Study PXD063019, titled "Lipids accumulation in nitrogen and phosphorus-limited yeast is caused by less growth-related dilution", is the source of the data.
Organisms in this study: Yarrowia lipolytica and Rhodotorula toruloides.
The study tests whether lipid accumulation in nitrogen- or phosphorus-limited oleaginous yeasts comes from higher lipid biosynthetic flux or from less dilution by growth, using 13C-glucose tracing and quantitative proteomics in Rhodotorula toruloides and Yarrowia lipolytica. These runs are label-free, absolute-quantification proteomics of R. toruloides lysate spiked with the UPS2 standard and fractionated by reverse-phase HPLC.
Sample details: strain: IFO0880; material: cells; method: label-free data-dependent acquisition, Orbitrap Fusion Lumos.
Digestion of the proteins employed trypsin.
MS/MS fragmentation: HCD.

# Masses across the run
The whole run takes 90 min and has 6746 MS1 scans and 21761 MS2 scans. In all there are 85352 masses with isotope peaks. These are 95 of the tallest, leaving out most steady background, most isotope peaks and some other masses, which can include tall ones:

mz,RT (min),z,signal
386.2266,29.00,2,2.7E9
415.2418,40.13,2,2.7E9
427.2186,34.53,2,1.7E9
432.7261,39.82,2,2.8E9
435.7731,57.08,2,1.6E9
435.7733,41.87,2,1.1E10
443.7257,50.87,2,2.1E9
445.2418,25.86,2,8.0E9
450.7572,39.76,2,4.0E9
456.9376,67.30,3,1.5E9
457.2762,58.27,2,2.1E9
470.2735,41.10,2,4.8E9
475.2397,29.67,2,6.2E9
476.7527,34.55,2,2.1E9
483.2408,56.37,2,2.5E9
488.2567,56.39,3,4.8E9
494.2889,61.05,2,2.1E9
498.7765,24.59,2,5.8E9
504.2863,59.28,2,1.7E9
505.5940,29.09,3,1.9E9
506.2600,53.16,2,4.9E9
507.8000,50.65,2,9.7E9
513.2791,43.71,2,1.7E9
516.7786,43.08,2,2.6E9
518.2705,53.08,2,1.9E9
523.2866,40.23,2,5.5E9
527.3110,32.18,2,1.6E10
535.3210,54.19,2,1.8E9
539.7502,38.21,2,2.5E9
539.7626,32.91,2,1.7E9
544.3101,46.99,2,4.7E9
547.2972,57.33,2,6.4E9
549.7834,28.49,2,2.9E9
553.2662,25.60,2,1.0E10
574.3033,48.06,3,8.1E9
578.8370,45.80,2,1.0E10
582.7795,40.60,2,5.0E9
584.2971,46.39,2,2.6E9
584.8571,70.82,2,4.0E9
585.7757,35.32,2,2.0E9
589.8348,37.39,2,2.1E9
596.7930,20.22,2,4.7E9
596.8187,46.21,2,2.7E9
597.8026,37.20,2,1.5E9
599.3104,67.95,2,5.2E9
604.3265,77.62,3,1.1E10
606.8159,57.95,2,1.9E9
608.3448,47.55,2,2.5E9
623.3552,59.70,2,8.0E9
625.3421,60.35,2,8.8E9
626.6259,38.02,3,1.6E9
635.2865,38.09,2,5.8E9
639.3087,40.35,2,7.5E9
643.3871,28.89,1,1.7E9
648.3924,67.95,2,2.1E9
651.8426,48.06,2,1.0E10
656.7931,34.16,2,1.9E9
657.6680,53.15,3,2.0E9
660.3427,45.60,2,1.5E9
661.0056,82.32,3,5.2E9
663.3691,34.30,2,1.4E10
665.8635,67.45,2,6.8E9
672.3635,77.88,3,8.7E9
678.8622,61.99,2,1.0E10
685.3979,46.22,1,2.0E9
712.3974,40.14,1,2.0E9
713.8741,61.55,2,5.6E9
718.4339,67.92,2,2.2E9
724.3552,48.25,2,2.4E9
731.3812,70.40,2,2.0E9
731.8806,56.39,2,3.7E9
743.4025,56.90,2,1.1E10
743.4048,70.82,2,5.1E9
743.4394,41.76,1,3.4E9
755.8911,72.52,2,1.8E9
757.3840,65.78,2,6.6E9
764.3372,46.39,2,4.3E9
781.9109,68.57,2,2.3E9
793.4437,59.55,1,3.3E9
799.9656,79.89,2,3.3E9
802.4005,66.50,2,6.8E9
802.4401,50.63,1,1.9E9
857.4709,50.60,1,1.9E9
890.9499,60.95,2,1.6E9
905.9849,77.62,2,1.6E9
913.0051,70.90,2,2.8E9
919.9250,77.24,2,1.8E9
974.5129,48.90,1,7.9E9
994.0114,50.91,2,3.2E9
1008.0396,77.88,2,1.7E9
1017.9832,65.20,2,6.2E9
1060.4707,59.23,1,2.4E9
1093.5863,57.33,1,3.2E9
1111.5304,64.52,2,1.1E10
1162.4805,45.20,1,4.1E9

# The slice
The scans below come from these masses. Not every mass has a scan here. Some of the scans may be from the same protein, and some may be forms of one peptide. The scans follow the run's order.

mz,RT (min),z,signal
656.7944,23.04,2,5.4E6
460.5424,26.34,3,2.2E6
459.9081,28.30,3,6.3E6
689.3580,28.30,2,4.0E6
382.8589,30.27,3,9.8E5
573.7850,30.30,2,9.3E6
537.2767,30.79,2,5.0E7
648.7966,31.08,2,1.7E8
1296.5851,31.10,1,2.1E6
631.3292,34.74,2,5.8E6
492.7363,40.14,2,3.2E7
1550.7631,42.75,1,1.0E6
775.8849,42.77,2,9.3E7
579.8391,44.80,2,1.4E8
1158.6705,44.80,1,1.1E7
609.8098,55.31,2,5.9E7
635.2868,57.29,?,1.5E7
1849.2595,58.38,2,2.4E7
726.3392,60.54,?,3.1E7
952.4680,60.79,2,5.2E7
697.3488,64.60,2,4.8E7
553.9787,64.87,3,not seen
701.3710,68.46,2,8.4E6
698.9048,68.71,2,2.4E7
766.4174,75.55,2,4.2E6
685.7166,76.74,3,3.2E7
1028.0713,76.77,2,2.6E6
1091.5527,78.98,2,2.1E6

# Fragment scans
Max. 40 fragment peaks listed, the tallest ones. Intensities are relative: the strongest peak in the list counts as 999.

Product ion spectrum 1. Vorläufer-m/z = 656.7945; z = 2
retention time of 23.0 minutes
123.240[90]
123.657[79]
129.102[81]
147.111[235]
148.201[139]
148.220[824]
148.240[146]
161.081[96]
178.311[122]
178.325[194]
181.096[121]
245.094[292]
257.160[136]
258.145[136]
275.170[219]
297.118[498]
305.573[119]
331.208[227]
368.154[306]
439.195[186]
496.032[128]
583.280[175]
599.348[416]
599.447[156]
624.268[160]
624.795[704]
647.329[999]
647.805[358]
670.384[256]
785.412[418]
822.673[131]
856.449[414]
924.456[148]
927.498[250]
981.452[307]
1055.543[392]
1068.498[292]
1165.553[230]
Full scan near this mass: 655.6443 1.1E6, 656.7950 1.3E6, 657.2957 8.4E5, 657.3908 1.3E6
Fragment assignments: 129.102: y1-H2O; 147.111: y1; 181.096: b2-CH4SO; 245.094: b2; 257.160: y2-H2O; 258.145: y2-NH3; 275.170: y2; 583.280: y11²⁺; 624.795: parent-CH4SO²⁺; 924.456: y8; 981.452: y9; 1068.498: y10; 1165.553: y11
Call: M(+15.99)PSGSDSNFVQK
Chance of being right: 0.99
Also possible: none

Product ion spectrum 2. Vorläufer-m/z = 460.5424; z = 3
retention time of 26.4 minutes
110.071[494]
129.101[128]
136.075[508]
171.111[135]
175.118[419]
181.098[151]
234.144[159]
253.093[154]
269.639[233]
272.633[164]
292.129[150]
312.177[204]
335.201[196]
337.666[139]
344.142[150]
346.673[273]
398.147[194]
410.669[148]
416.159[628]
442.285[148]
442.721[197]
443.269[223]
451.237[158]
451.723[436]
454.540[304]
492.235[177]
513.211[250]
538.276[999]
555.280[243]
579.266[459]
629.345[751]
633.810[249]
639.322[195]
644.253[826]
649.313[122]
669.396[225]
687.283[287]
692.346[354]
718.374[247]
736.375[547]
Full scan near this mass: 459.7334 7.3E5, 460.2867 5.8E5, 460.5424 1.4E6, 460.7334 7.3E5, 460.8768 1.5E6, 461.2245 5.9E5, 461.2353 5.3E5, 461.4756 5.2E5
Fragment assignments: 110.071: immonium H; 136.075: immonium Y; 175.118: y1; 253.093: b2; 269.639: y4²⁺; 312.177: y2; 398.147: b3-H2O; 416.159: b3; 454.540: parent-H2O³⁺; 513.211: b4; 538.276: y4; 639.322: y5; 644.253: b5; 718.374: y6-H2O; 736.375: y6
Call: HDYPMPTPEHR
Chance of being right: 0.99
Also possible: none

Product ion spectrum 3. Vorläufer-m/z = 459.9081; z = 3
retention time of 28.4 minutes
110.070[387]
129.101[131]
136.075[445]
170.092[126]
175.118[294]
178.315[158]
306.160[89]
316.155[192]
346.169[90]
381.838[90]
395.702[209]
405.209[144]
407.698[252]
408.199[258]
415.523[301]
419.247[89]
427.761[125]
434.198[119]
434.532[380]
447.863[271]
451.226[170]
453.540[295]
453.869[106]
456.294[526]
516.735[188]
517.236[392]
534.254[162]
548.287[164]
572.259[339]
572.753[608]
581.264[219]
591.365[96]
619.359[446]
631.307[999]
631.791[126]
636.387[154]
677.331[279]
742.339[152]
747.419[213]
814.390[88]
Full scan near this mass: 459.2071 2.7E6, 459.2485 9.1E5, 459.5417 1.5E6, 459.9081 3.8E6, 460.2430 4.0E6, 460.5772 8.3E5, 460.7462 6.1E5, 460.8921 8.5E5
Fragment assignments: 136.075: immonium Y; 175.118: y1; 316.155: y5²⁺; 405.209: y3; 456.294: b4; 534.254: y4; 591.365: a5; 619.359: b5; 631.307: y5; 742.339: y6-NH3; 747.419: b6
Call: SRLVYQPETER
Chance of being right: 0.99
Also possible: none

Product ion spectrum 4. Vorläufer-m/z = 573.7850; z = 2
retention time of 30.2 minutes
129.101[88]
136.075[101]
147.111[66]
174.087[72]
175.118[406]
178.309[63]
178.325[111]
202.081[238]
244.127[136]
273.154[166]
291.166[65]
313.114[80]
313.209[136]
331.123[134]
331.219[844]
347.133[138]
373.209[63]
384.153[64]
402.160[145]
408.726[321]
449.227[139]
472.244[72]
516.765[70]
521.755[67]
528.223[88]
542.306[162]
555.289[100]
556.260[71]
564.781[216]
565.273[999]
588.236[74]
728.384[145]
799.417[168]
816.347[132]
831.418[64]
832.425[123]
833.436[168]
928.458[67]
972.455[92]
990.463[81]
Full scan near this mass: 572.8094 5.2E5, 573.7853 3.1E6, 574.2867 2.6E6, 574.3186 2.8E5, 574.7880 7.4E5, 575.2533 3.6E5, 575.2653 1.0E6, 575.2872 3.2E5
Fragment assignments: 174.087: a2; 175.118: y1; 202.081: b2; 313.114: b3-H2O; 313.209: y2-H2O; 331.123: b3; 331.219: y2; 373.209: y5²⁺; 384.153: b4-H2O; 402.160: b4; 408.726: y6²⁺; 516.765: y8²⁺; 542.306: y4-NH3; 564.781: parent-H2O²⁺; 565.273: parent-NH3²⁺; 588.236: b5; 728.384: y5-NH3; 799.417: y6-NH3; 816.347: b7; 928.458: y7-NH3; 972.455: b8
Call: NSEAWLDRR
Chance of being right: 0.99
Also possible: none

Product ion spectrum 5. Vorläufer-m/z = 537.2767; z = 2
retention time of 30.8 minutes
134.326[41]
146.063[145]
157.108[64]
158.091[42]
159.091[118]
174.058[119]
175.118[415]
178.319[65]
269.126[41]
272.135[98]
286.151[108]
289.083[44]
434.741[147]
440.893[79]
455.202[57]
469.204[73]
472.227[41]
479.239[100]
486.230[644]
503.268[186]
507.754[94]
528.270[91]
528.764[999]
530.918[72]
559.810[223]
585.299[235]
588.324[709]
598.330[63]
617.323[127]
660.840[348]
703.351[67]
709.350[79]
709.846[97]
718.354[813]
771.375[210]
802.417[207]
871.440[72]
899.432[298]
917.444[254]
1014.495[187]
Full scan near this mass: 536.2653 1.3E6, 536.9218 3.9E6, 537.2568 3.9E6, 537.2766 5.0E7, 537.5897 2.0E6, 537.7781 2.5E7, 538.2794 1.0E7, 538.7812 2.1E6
Fragment assignments: 157.108: y1-H2O; 158.091: y1-NH3; 159.091: immonium W; 175.118: y1; 272.135: b2; 286.151: y2-NH3; 469.204: b4-NH3; 472.227: y3-NH3; 486.230: b4; 528.270: parent-H2O²⁺; 528.764: parent-NH3²⁺; 585.299: b5; 588.324: y4; 703.351: y5; 771.375: b6; 802.417: y6; 871.440: a7; 899.432: b7; 917.444: y7
Call: RDVDVWQR
Chance of being right: 0.99
Also possible: none

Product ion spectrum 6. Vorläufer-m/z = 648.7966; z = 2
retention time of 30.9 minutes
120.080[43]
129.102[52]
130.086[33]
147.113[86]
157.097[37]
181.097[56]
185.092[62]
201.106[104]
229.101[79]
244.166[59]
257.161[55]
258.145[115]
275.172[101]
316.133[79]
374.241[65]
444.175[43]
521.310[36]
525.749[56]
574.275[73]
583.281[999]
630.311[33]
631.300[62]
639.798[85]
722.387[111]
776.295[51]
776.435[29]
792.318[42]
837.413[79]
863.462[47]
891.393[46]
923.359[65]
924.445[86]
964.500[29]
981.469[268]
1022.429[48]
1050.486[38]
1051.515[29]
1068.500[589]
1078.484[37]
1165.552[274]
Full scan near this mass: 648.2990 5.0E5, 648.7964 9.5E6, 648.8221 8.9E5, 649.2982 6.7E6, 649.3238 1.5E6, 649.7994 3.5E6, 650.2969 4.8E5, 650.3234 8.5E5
Compared with scan 1, the neutral mass is about 16.00 Da lighter. Recurring here: that scan's y1, y2, y8, y9, y10, y11 and y11²⁺. Shifted by that mass: scan 1's b2 to 229.101.
Fragment assignments: 120.080: immonium F; 129.102: y1-H2O; 130.086: y1-NH3; 147.113: y1; 157.097: int. PS-CO; 185.092: int. PS; 201.106: a2; 229.101: b2; 257.161: y2-H2O; 258.145: y2-NH3; 275.172: y2; 316.133: b3; 374.241: y3; 444.175: int. PSGSD; 521.310: y4; 525.749: y10-H2O²⁺; 574.275: y11-H2O²⁺; 583.281: y11²⁺; 639.798: parent-H2O²⁺; 722.387: y6; 776.295: b8; 837.413: y7; 923.359: b9; 924.445: y8; 981.469: y9; 1022.429: b10; 1050.486: y10-H2O; 1068.500: y10; 1165.552: y11
Call: MPSGSDSNFVQK
Chance of being right: 0.99
Also possible: none

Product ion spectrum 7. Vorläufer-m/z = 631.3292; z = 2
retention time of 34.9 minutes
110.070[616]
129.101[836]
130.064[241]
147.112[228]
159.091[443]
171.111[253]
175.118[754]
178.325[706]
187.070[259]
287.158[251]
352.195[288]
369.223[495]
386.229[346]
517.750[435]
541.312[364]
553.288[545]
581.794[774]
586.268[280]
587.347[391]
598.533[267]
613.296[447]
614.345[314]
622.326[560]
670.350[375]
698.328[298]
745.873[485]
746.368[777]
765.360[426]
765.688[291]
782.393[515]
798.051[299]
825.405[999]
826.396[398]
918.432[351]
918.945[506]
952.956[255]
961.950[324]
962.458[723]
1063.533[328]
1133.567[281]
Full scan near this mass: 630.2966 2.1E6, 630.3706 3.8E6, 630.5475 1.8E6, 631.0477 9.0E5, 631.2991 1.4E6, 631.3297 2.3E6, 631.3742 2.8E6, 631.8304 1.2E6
Fragment assignments: nothing assigned
Call: not identified

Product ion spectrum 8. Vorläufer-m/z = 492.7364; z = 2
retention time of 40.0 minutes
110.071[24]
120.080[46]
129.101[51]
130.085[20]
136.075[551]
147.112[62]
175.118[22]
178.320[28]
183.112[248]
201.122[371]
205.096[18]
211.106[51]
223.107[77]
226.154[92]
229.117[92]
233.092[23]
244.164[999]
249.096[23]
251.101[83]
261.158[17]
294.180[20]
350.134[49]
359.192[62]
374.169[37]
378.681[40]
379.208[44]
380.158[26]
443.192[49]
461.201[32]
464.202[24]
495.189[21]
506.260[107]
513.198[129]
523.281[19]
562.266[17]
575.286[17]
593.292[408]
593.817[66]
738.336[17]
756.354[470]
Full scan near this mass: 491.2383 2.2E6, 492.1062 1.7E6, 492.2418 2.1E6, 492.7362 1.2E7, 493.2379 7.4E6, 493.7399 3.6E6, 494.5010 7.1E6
Fragment assignments: 120.080: immonium F; 129.101: y1-H2O; 130.085: y1-NH3; 136.075: immonium Y; 147.112: y1; 201.122: a2; 211.106: b2-H2O; 223.107: int. YS-CO; 226.154: y2-H2O; 229.117: b2; 233.092: int. YS-H2O; 244.164: y2; 251.101: int. YS; 350.134: int. SFD; 359.192: y3; 374.169: b3-H2O; 378.681: y6²⁺; 461.201: b4-H2O; 506.260: y4; 513.198: int. YSFD; 575.286: y5-H2O; 593.292: y5; 756.354: y6
Call: EVYSFDPK
Chance of being right: 0.99
Also possible: none

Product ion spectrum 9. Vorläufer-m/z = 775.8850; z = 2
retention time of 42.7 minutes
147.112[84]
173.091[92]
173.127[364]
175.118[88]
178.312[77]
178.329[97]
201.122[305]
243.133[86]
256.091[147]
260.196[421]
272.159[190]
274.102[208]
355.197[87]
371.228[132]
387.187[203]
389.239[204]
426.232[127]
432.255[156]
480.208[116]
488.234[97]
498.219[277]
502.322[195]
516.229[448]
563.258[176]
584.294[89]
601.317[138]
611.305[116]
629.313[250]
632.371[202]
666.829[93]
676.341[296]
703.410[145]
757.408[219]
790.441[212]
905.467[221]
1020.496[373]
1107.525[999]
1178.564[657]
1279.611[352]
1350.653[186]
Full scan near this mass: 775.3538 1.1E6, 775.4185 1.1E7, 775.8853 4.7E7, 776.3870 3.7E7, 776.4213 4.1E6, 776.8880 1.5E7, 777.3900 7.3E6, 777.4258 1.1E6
Fragment assignments: 173.091: int. AT; 173.127: a2; 175.118: y1; 201.122: b2; 256.091: int. ASD-H2O; 272.159: b3; 274.102: int. ASD; 355.197: b4-H2O; 426.232: b5-H2O; 432.255: y4; 632.371: y6; 666.829: y14-H2O²⁺; 703.410: y7; 790.441: y8; 905.467: y9; 1020.496: y10; 1107.525: y11; 1178.564: y12; 1279.611: y13; 1350.653: y14
Call: SLATASDDSATVSGLR
Chance of being right: 0.99
Also possible: none

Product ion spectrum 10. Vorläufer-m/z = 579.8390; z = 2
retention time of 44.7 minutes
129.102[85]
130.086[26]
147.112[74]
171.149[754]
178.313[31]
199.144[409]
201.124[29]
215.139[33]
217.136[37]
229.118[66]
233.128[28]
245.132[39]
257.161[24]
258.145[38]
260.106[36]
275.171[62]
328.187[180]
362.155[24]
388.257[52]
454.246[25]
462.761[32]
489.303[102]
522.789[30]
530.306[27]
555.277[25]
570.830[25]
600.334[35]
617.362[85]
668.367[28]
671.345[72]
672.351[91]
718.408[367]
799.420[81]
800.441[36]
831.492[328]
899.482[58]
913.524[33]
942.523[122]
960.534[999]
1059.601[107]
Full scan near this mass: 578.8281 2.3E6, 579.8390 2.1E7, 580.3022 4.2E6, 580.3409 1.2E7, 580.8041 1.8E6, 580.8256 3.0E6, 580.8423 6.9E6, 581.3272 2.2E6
Fragment assignments: 129.102: y1-H2O; 130.086: y1-NH3; 147.112: y1; 171.149: a2; 199.144: b2; 201.124: int. VE-CO; 215.139: int. LT; 229.118: int. VE; 257.161: y2-H2O; 258.145: y2-NH3; 275.171: y2; 328.187: b3; 388.257: y3; 489.303: y4; 530.306: y9²⁺; 570.830: parent-H2O²⁺; 600.334: y5-NH3; 617.362: y5; 718.408: y6; 831.492: y7; 942.523: y8-H2O; 960.534: y8; 1059.601: y9
Call: VVELTQTLQK
Chance of being right: 0.99
Also possible: none

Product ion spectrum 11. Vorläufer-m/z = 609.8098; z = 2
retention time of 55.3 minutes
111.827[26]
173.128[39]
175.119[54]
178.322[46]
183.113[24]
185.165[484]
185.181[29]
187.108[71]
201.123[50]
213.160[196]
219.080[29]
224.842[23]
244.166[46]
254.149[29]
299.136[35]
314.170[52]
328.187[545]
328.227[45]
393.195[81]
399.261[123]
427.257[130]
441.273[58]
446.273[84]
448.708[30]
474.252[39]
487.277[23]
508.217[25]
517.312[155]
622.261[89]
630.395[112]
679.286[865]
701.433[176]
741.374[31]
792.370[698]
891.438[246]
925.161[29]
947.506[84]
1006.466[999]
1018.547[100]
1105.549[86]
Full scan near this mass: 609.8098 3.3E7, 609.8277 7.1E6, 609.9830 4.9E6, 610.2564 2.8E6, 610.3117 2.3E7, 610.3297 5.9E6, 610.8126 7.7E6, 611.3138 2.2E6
Fragment assignments: 175.119: y1; 185.165: a2; 213.160: b2; 219.080: int. MS; 314.170: int. VDV; 328.187: b3; 393.195: y3; 399.261: a4; 427.257: b4; 508.217: y4; 622.261: y5; 679.286: y6; 792.370: y7; 891.438: y8; 1006.466: y9
Call: LVDVLGNDMSR
Chance of being right: 0.99
Also possible: none

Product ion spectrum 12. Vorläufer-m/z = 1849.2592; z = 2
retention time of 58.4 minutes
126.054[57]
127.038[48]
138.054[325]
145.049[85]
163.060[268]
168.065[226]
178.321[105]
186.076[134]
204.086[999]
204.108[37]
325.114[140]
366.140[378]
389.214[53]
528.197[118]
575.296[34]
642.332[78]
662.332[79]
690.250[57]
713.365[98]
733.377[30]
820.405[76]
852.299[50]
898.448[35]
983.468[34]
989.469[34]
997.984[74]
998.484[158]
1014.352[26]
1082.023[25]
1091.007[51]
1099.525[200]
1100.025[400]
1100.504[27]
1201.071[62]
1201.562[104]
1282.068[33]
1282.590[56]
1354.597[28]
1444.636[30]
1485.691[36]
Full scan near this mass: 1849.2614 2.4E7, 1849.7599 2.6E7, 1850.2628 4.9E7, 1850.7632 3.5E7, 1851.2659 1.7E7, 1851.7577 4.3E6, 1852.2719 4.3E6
Fragment assignments: 138.054: oxonium HexNAc fragment; 168.065: oxonium HexNAc-2H2O; 186.076: oxonium HexNAc-H2O; 204.086: oxonium HexNAc; 366.140: oxonium HexHexNAc; 389.214: y3; 528.197: oxonium Hex2HexNAc; 575.296: y4; 642.332: b6; 662.332: y5; 713.365: b7; 733.377: y6; 820.405: y7; 898.448: b9; 983.468: y8; 997.984: Y0²⁺; 998.484: Y0²⁺+i; 1099.525: Y1²⁺; 1100.025: Y1²⁺+i; 1201.071: Y2²⁺; 1282.068: Y3²⁺; 1282.590: y11
Call: GGEVWLAGQN(+1702.58)YSASWNQK
Chance of being right: 0.90
Also possible: none

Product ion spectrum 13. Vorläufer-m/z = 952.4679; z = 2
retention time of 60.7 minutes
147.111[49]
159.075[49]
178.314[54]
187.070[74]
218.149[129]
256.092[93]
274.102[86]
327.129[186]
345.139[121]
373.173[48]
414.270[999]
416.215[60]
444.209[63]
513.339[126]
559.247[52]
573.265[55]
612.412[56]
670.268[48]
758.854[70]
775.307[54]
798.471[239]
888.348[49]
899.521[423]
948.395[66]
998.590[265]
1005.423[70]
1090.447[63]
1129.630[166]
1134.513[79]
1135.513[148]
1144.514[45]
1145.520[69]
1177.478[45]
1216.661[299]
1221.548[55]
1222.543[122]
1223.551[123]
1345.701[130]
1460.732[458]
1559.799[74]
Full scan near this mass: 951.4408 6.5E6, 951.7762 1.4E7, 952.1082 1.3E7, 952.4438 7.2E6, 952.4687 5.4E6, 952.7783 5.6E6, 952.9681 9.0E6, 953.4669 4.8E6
Fragment assignments: 147.111: y1; 159.075: a2; 187.070: b2; 218.149: y2; 256.092: b3-H2O; 274.102: b3; 327.129: b4-H2O; 345.139: b4; 373.173: int. SAVD; 414.270: y4; 416.215: a5; 444.209: b5; 513.339: y5; 612.412: y6; 670.268: b7-H2O; 775.307: b8; 798.471: y8; 888.348: b9-H2O; 899.521: y9; 998.590: y10; 1005.423: b10; 1129.630: y11; 1216.661: y12; 1345.701: y13; 1460.732: y14; 1559.799: y15
Call: GESAVDESMVTGEVVPVAK
Chance of being right: 0.99
Also possible: none

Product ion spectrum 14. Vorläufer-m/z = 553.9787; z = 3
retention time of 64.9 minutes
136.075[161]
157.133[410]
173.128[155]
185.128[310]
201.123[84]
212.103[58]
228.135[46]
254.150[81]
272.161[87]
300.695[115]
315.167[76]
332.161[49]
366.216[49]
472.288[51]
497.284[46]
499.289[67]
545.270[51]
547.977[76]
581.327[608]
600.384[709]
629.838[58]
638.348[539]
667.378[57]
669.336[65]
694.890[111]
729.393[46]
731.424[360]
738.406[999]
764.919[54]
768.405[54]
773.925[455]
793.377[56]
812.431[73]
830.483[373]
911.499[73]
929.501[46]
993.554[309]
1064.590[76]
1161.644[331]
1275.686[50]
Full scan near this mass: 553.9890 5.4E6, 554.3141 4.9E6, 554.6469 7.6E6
Fragment assignments: 136.075: immonium Y; 157.133: a2; 173.128: int. SI-CO; 185.128: b2; 201.123: int. SI; 212.103: int. NP; 228.135: int. IN; 254.150: b3-H2O; 272.161: b3; 300.695: y5²⁺; 315.167: int. SIN; 332.161: int. PAY; 366.216: y6²⁺; 497.284: y8²⁺; 499.289: b5; 547.977: parent-H2O³⁺; 581.327: y10²⁺; 600.384: y5; 629.838: y11-NH3²⁺; 638.348: y11²⁺; 667.378: b7; 694.890: y12²⁺; 731.424: y6; 738.406: y13²⁺; 764.919: y14-H2O²⁺; 773.925: y14²⁺; 812.431: b8-H2O; 911.499: b9-H2O; 993.554: y8; 1064.590: y9; 1161.644: y10; 1275.686: y11
Call: LASINPAYVMPSLRK
Chance of being right: 0.99
Also possible: none

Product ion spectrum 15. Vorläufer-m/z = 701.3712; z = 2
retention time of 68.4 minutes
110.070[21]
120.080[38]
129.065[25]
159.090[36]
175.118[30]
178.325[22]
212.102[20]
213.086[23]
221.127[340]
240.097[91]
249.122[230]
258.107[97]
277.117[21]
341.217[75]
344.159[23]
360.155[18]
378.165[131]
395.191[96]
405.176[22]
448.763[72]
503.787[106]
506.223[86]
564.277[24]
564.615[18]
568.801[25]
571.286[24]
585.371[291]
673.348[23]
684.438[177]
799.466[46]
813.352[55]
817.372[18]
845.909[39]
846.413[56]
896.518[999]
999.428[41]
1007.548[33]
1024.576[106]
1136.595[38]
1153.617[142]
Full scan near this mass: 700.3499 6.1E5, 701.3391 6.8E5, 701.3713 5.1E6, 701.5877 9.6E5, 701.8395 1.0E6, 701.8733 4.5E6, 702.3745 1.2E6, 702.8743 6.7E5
Fragment assignments: 120.080: immonium F; 175.118: y1; 213.086: int. PD; 221.127: a2; 240.097: int. EQ-H2O; 249.122: b2; 258.107: int. EQ; 277.117: int. FE; 360.155: b3-H2O; 378.165: b3; 405.176: int. FEQ; 448.763: y8²⁺; 503.787: y9-H2O²⁺; 506.223: b4; 568.801: y10-NH3²⁺; 585.371: y5; 684.438: y6; 799.466: y7; 817.372: b7; 896.518: y8; 1007.548: y9-NH3; 1024.576: y9; 1136.595: y10-NH3; 1153.617: y10
Call: TFEQPDVPSLLR
Chance of being right: 0.99
Also possible: none

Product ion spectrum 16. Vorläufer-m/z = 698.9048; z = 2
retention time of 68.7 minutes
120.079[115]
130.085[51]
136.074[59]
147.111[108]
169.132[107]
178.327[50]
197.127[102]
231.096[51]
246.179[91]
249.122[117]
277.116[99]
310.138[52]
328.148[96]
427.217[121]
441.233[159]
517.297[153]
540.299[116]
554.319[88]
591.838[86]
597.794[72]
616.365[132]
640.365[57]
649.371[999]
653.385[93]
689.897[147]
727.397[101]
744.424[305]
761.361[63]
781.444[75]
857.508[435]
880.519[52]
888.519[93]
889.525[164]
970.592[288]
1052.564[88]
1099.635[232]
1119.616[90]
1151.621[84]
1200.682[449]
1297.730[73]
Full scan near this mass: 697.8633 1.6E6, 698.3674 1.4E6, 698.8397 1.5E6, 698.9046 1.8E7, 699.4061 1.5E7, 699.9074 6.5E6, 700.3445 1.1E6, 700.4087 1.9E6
Fragment assignments: 130.085: y1-NH3; 147.111: y1; 169.132: a2; 197.127: b2; 231.096: int. TE; 246.179: y2; 310.138: int. PTE-H2O; 328.148: int. PTE; 427.217: b4; 441.233: int. PTEL; 517.297: y5; 540.299: b5; 554.319: int. PTELI; 591.838: y11-H2O²⁺; 616.365: y6; 640.365: y12-H2O²⁺; 649.371: y12²⁺; 653.385: b6; 689.897: parent-H2O²⁺; 727.397: y7-NH3; 744.424: y7; 781.444: b7; 857.508: y8; 880.519: b8; 970.592: y9; 1052.564: b10; 1099.635: y10; 1151.621: b11; 1200.682: y11; 1297.730: y12
Call: VPTELIQVGDVVK
Chance of being right: 0.99
Also possible: none

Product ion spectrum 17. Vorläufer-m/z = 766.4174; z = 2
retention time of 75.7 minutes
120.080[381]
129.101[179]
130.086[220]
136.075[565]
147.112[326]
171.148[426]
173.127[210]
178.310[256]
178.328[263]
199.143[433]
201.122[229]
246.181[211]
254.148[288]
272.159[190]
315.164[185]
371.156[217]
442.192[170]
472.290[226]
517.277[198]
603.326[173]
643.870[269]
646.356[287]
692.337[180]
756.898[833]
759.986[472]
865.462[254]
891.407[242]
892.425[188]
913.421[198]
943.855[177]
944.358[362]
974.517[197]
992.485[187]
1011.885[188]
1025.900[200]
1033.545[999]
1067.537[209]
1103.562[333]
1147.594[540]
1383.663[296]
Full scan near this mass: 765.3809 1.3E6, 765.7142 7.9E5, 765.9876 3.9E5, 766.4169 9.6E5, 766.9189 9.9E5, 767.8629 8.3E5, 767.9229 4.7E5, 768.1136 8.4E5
Relative to scan 14, this peptide measures about 128.09 Da lighter. Shared peaks include that scan's b3. Moved by the same mass, divided by the ion's charge: that scan's y5 to 472.290 (y4 here), y6 to 603.326 (y5 here), y8 to 865.462 (y7 here), y10 to 1033.545 (y9 here), y10²⁺ to 517.277 (y9²⁺ here).
Fragment assignments: 136.075: immonium Y; 254.148: b3-H2O; 272.159: b3; 315.164: int. SIN; 472.290: y4; 517.277: y9²⁺; 603.326: y5; 865.462: y7; 1033.545: y9; 1147.594: y10
Call: LASINPAYVMPSLR
Chance of being right: 0.90
Also possible: none

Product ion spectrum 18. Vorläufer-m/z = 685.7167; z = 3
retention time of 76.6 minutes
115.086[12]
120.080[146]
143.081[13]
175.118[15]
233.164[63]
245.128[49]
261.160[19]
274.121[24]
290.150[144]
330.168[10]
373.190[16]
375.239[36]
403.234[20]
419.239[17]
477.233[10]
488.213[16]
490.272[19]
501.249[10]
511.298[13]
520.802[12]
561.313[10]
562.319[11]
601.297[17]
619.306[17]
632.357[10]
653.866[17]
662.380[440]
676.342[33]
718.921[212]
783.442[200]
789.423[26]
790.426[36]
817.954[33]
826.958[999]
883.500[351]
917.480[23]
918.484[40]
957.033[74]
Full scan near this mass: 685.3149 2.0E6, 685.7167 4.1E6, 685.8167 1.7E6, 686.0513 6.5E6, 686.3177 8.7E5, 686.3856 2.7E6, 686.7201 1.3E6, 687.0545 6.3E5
Fragment assignments: 115.086: a2; 120.080: immonium F; 143.081: b2; 175.118: y1; 233.164: int. FI-CO; 261.160: int. FI; 290.150: b3; 330.168: int. ISE; 375.239: a4; 403.234: b4; 477.233: int. FISE; 511.298: y5; 520.802: y9²⁺; 601.297: b6-H2O; 619.306: b6; 653.866: y12-NH3²⁺; 662.380: y12²⁺; 718.921: y13²⁺; 783.442: y14²⁺; 817.954: y15-H2O²⁺; 826.958: y15²⁺; 883.500: y16²⁺; 957.033: y17²⁺
Call: AAFISEIPSVRPYLPPAAR
Chance of being right: 0.99
Also possible: none

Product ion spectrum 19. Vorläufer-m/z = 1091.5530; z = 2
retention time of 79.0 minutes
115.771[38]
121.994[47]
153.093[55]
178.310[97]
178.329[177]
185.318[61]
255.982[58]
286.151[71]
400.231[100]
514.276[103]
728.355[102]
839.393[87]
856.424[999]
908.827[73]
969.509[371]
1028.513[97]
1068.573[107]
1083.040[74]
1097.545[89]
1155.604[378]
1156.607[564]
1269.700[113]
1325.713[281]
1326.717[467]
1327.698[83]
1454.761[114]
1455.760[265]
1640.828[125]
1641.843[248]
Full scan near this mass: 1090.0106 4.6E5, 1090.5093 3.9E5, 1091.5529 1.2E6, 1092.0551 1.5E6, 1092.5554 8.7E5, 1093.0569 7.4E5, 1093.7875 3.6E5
Fragment assignments: 286.151: b2; 400.231: y3; 514.276: y4; 728.355: b6; 839.393: b7-H2O; 856.424: y8; 969.509: y9; 1068.573: y10; 1083.040: parent-NH3²⁺; 1155.604: y11; 1325.713: y13; 1454.761: y14; 1640.828: y15
Call: WVGAQWEGISVLPGSTNPQR
Chance of being right: 0.99
Also possible: none

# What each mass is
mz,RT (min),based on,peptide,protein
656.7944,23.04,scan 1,M(+15.99)PSGSDSNFVQK,Myosin 5 (A0A0K3CQS6)
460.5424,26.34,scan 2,HDYPMPTPEHR,Serine/threonine-protein kinase TOR (A0A0K3C9A5)
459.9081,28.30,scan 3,SRLVYQPETER,Myosin 5 (A0A0K3CQS6)
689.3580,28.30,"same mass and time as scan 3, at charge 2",SRLVYQPETER,Myosin 5 (A0A0K3CQS6)
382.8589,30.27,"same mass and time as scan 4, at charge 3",NSEAWLDRR,Serine/threonine-protein kinase TOR (A0A0K3C9A5)
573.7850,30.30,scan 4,NSEAWLDRR,Serine/threonine-protein kinase TOR (A0A0K3C9A5)
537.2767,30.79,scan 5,RDVDVWQR,Serine/threonine-protein kinase TOR (A0A0K3C9A5)
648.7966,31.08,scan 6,MPSGSDSNFVQK,Myosin 5 (A0A0K3CQS6)
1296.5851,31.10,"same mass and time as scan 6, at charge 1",MPSGSDSNFVQK,Myosin 5 (A0A0K3CQS6)
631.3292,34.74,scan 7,not assigned,-
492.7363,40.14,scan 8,EVYSFDPK,Putative cytoplasm protein (A0A0K3CE33)
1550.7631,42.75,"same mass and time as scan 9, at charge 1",SLATASDDSATVSGLR,Myosin 5 (A0A0K3CQS6)
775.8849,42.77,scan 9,SLATASDDSATVSGLR,Myosin 5 (A0A0K3CQS6)
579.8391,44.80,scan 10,VVELTQTLQK,Myosin 5 (A0A0K3CQS6)
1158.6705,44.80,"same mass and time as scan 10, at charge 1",VVELTQTLQK,Myosin 5 (A0A0K3CQS6)
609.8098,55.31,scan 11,LVDVLGNDMSR,Serine/threonine-protein kinase TOR (A0A0K3C9A5)
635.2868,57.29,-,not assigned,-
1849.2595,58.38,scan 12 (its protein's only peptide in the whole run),GGEVWLAGQN(+1702.58)YSASWNQK,Uncharacterized protein (A0A0K3CI42) (rests on one peptide)
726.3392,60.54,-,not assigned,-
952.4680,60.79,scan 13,GESAVDESMVTGEVVPVAK,P-type Cu(+) transporter (A0A0K3CLA1)
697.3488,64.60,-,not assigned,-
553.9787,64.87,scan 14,LASINPAYVMPSLRK,Serine/threonine-protein kinase TOR (A0A0K3C9A5)
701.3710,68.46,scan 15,TFEQPDVPSLLR,Serine/threonine-protein kinase TOR (A0A0K3C9A5)
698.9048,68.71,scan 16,VPTELIQVGDVVK,P-type Cu(+) transporter (A0A0K3CLA1)
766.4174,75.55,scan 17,LASINPAYVMPSLR,Serine/threonine-protein kinase TOR (A0A0K3C9A5)
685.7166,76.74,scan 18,AAFISEIPSVRPYLPPAAR,Putative cytoplasm protein (A0A0K3CE33)
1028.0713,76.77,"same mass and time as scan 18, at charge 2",AAFISEIPSVRPYLPPAAR,Putative cytoplasm protein (A0A0K3CE33)
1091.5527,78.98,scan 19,WVGAQWEGISVLPGSTNPQR,Myosin 5 (A0A0K3CQS6)

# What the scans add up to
- Scans 1, 3, 6, 9, 10 and 19: 5 peptides of Myosin 5 (FGENESH: predicted gene_17.57, A0A0K3CQS6). These scans cover residues 331-341, 603-614, 1030-1039, 1141-1156 and 1993-2012 of its 2058 residues.
- Scans 2, 4, 5, 11, 14, 15 and 17: 7 peptides of Serine/threonine-protein kinase TOR (FGENESH: predicted gene_2.130, A0A0K3C9A5). These scans cover residues 91-101, 459-469, 621-635, 1012-1023, 1514-1521 and 2145-2153 of its 2364 residues.
- Scans 8 and 18: 2 peptides of Putative cytoplasm protein (FGENESH: predicted gene_5.238, A0A0K3CE33). These scans cover residues 177-184 and 577-595 of its 767 residues.
- Scans 13 and 16: 2 peptides of P-type Cu(+) transporter (FGENESH: predicted gene_7.222, A0A0K3CLA1). These scans cover residues 380-392 and 408-426 of its 1030 residues.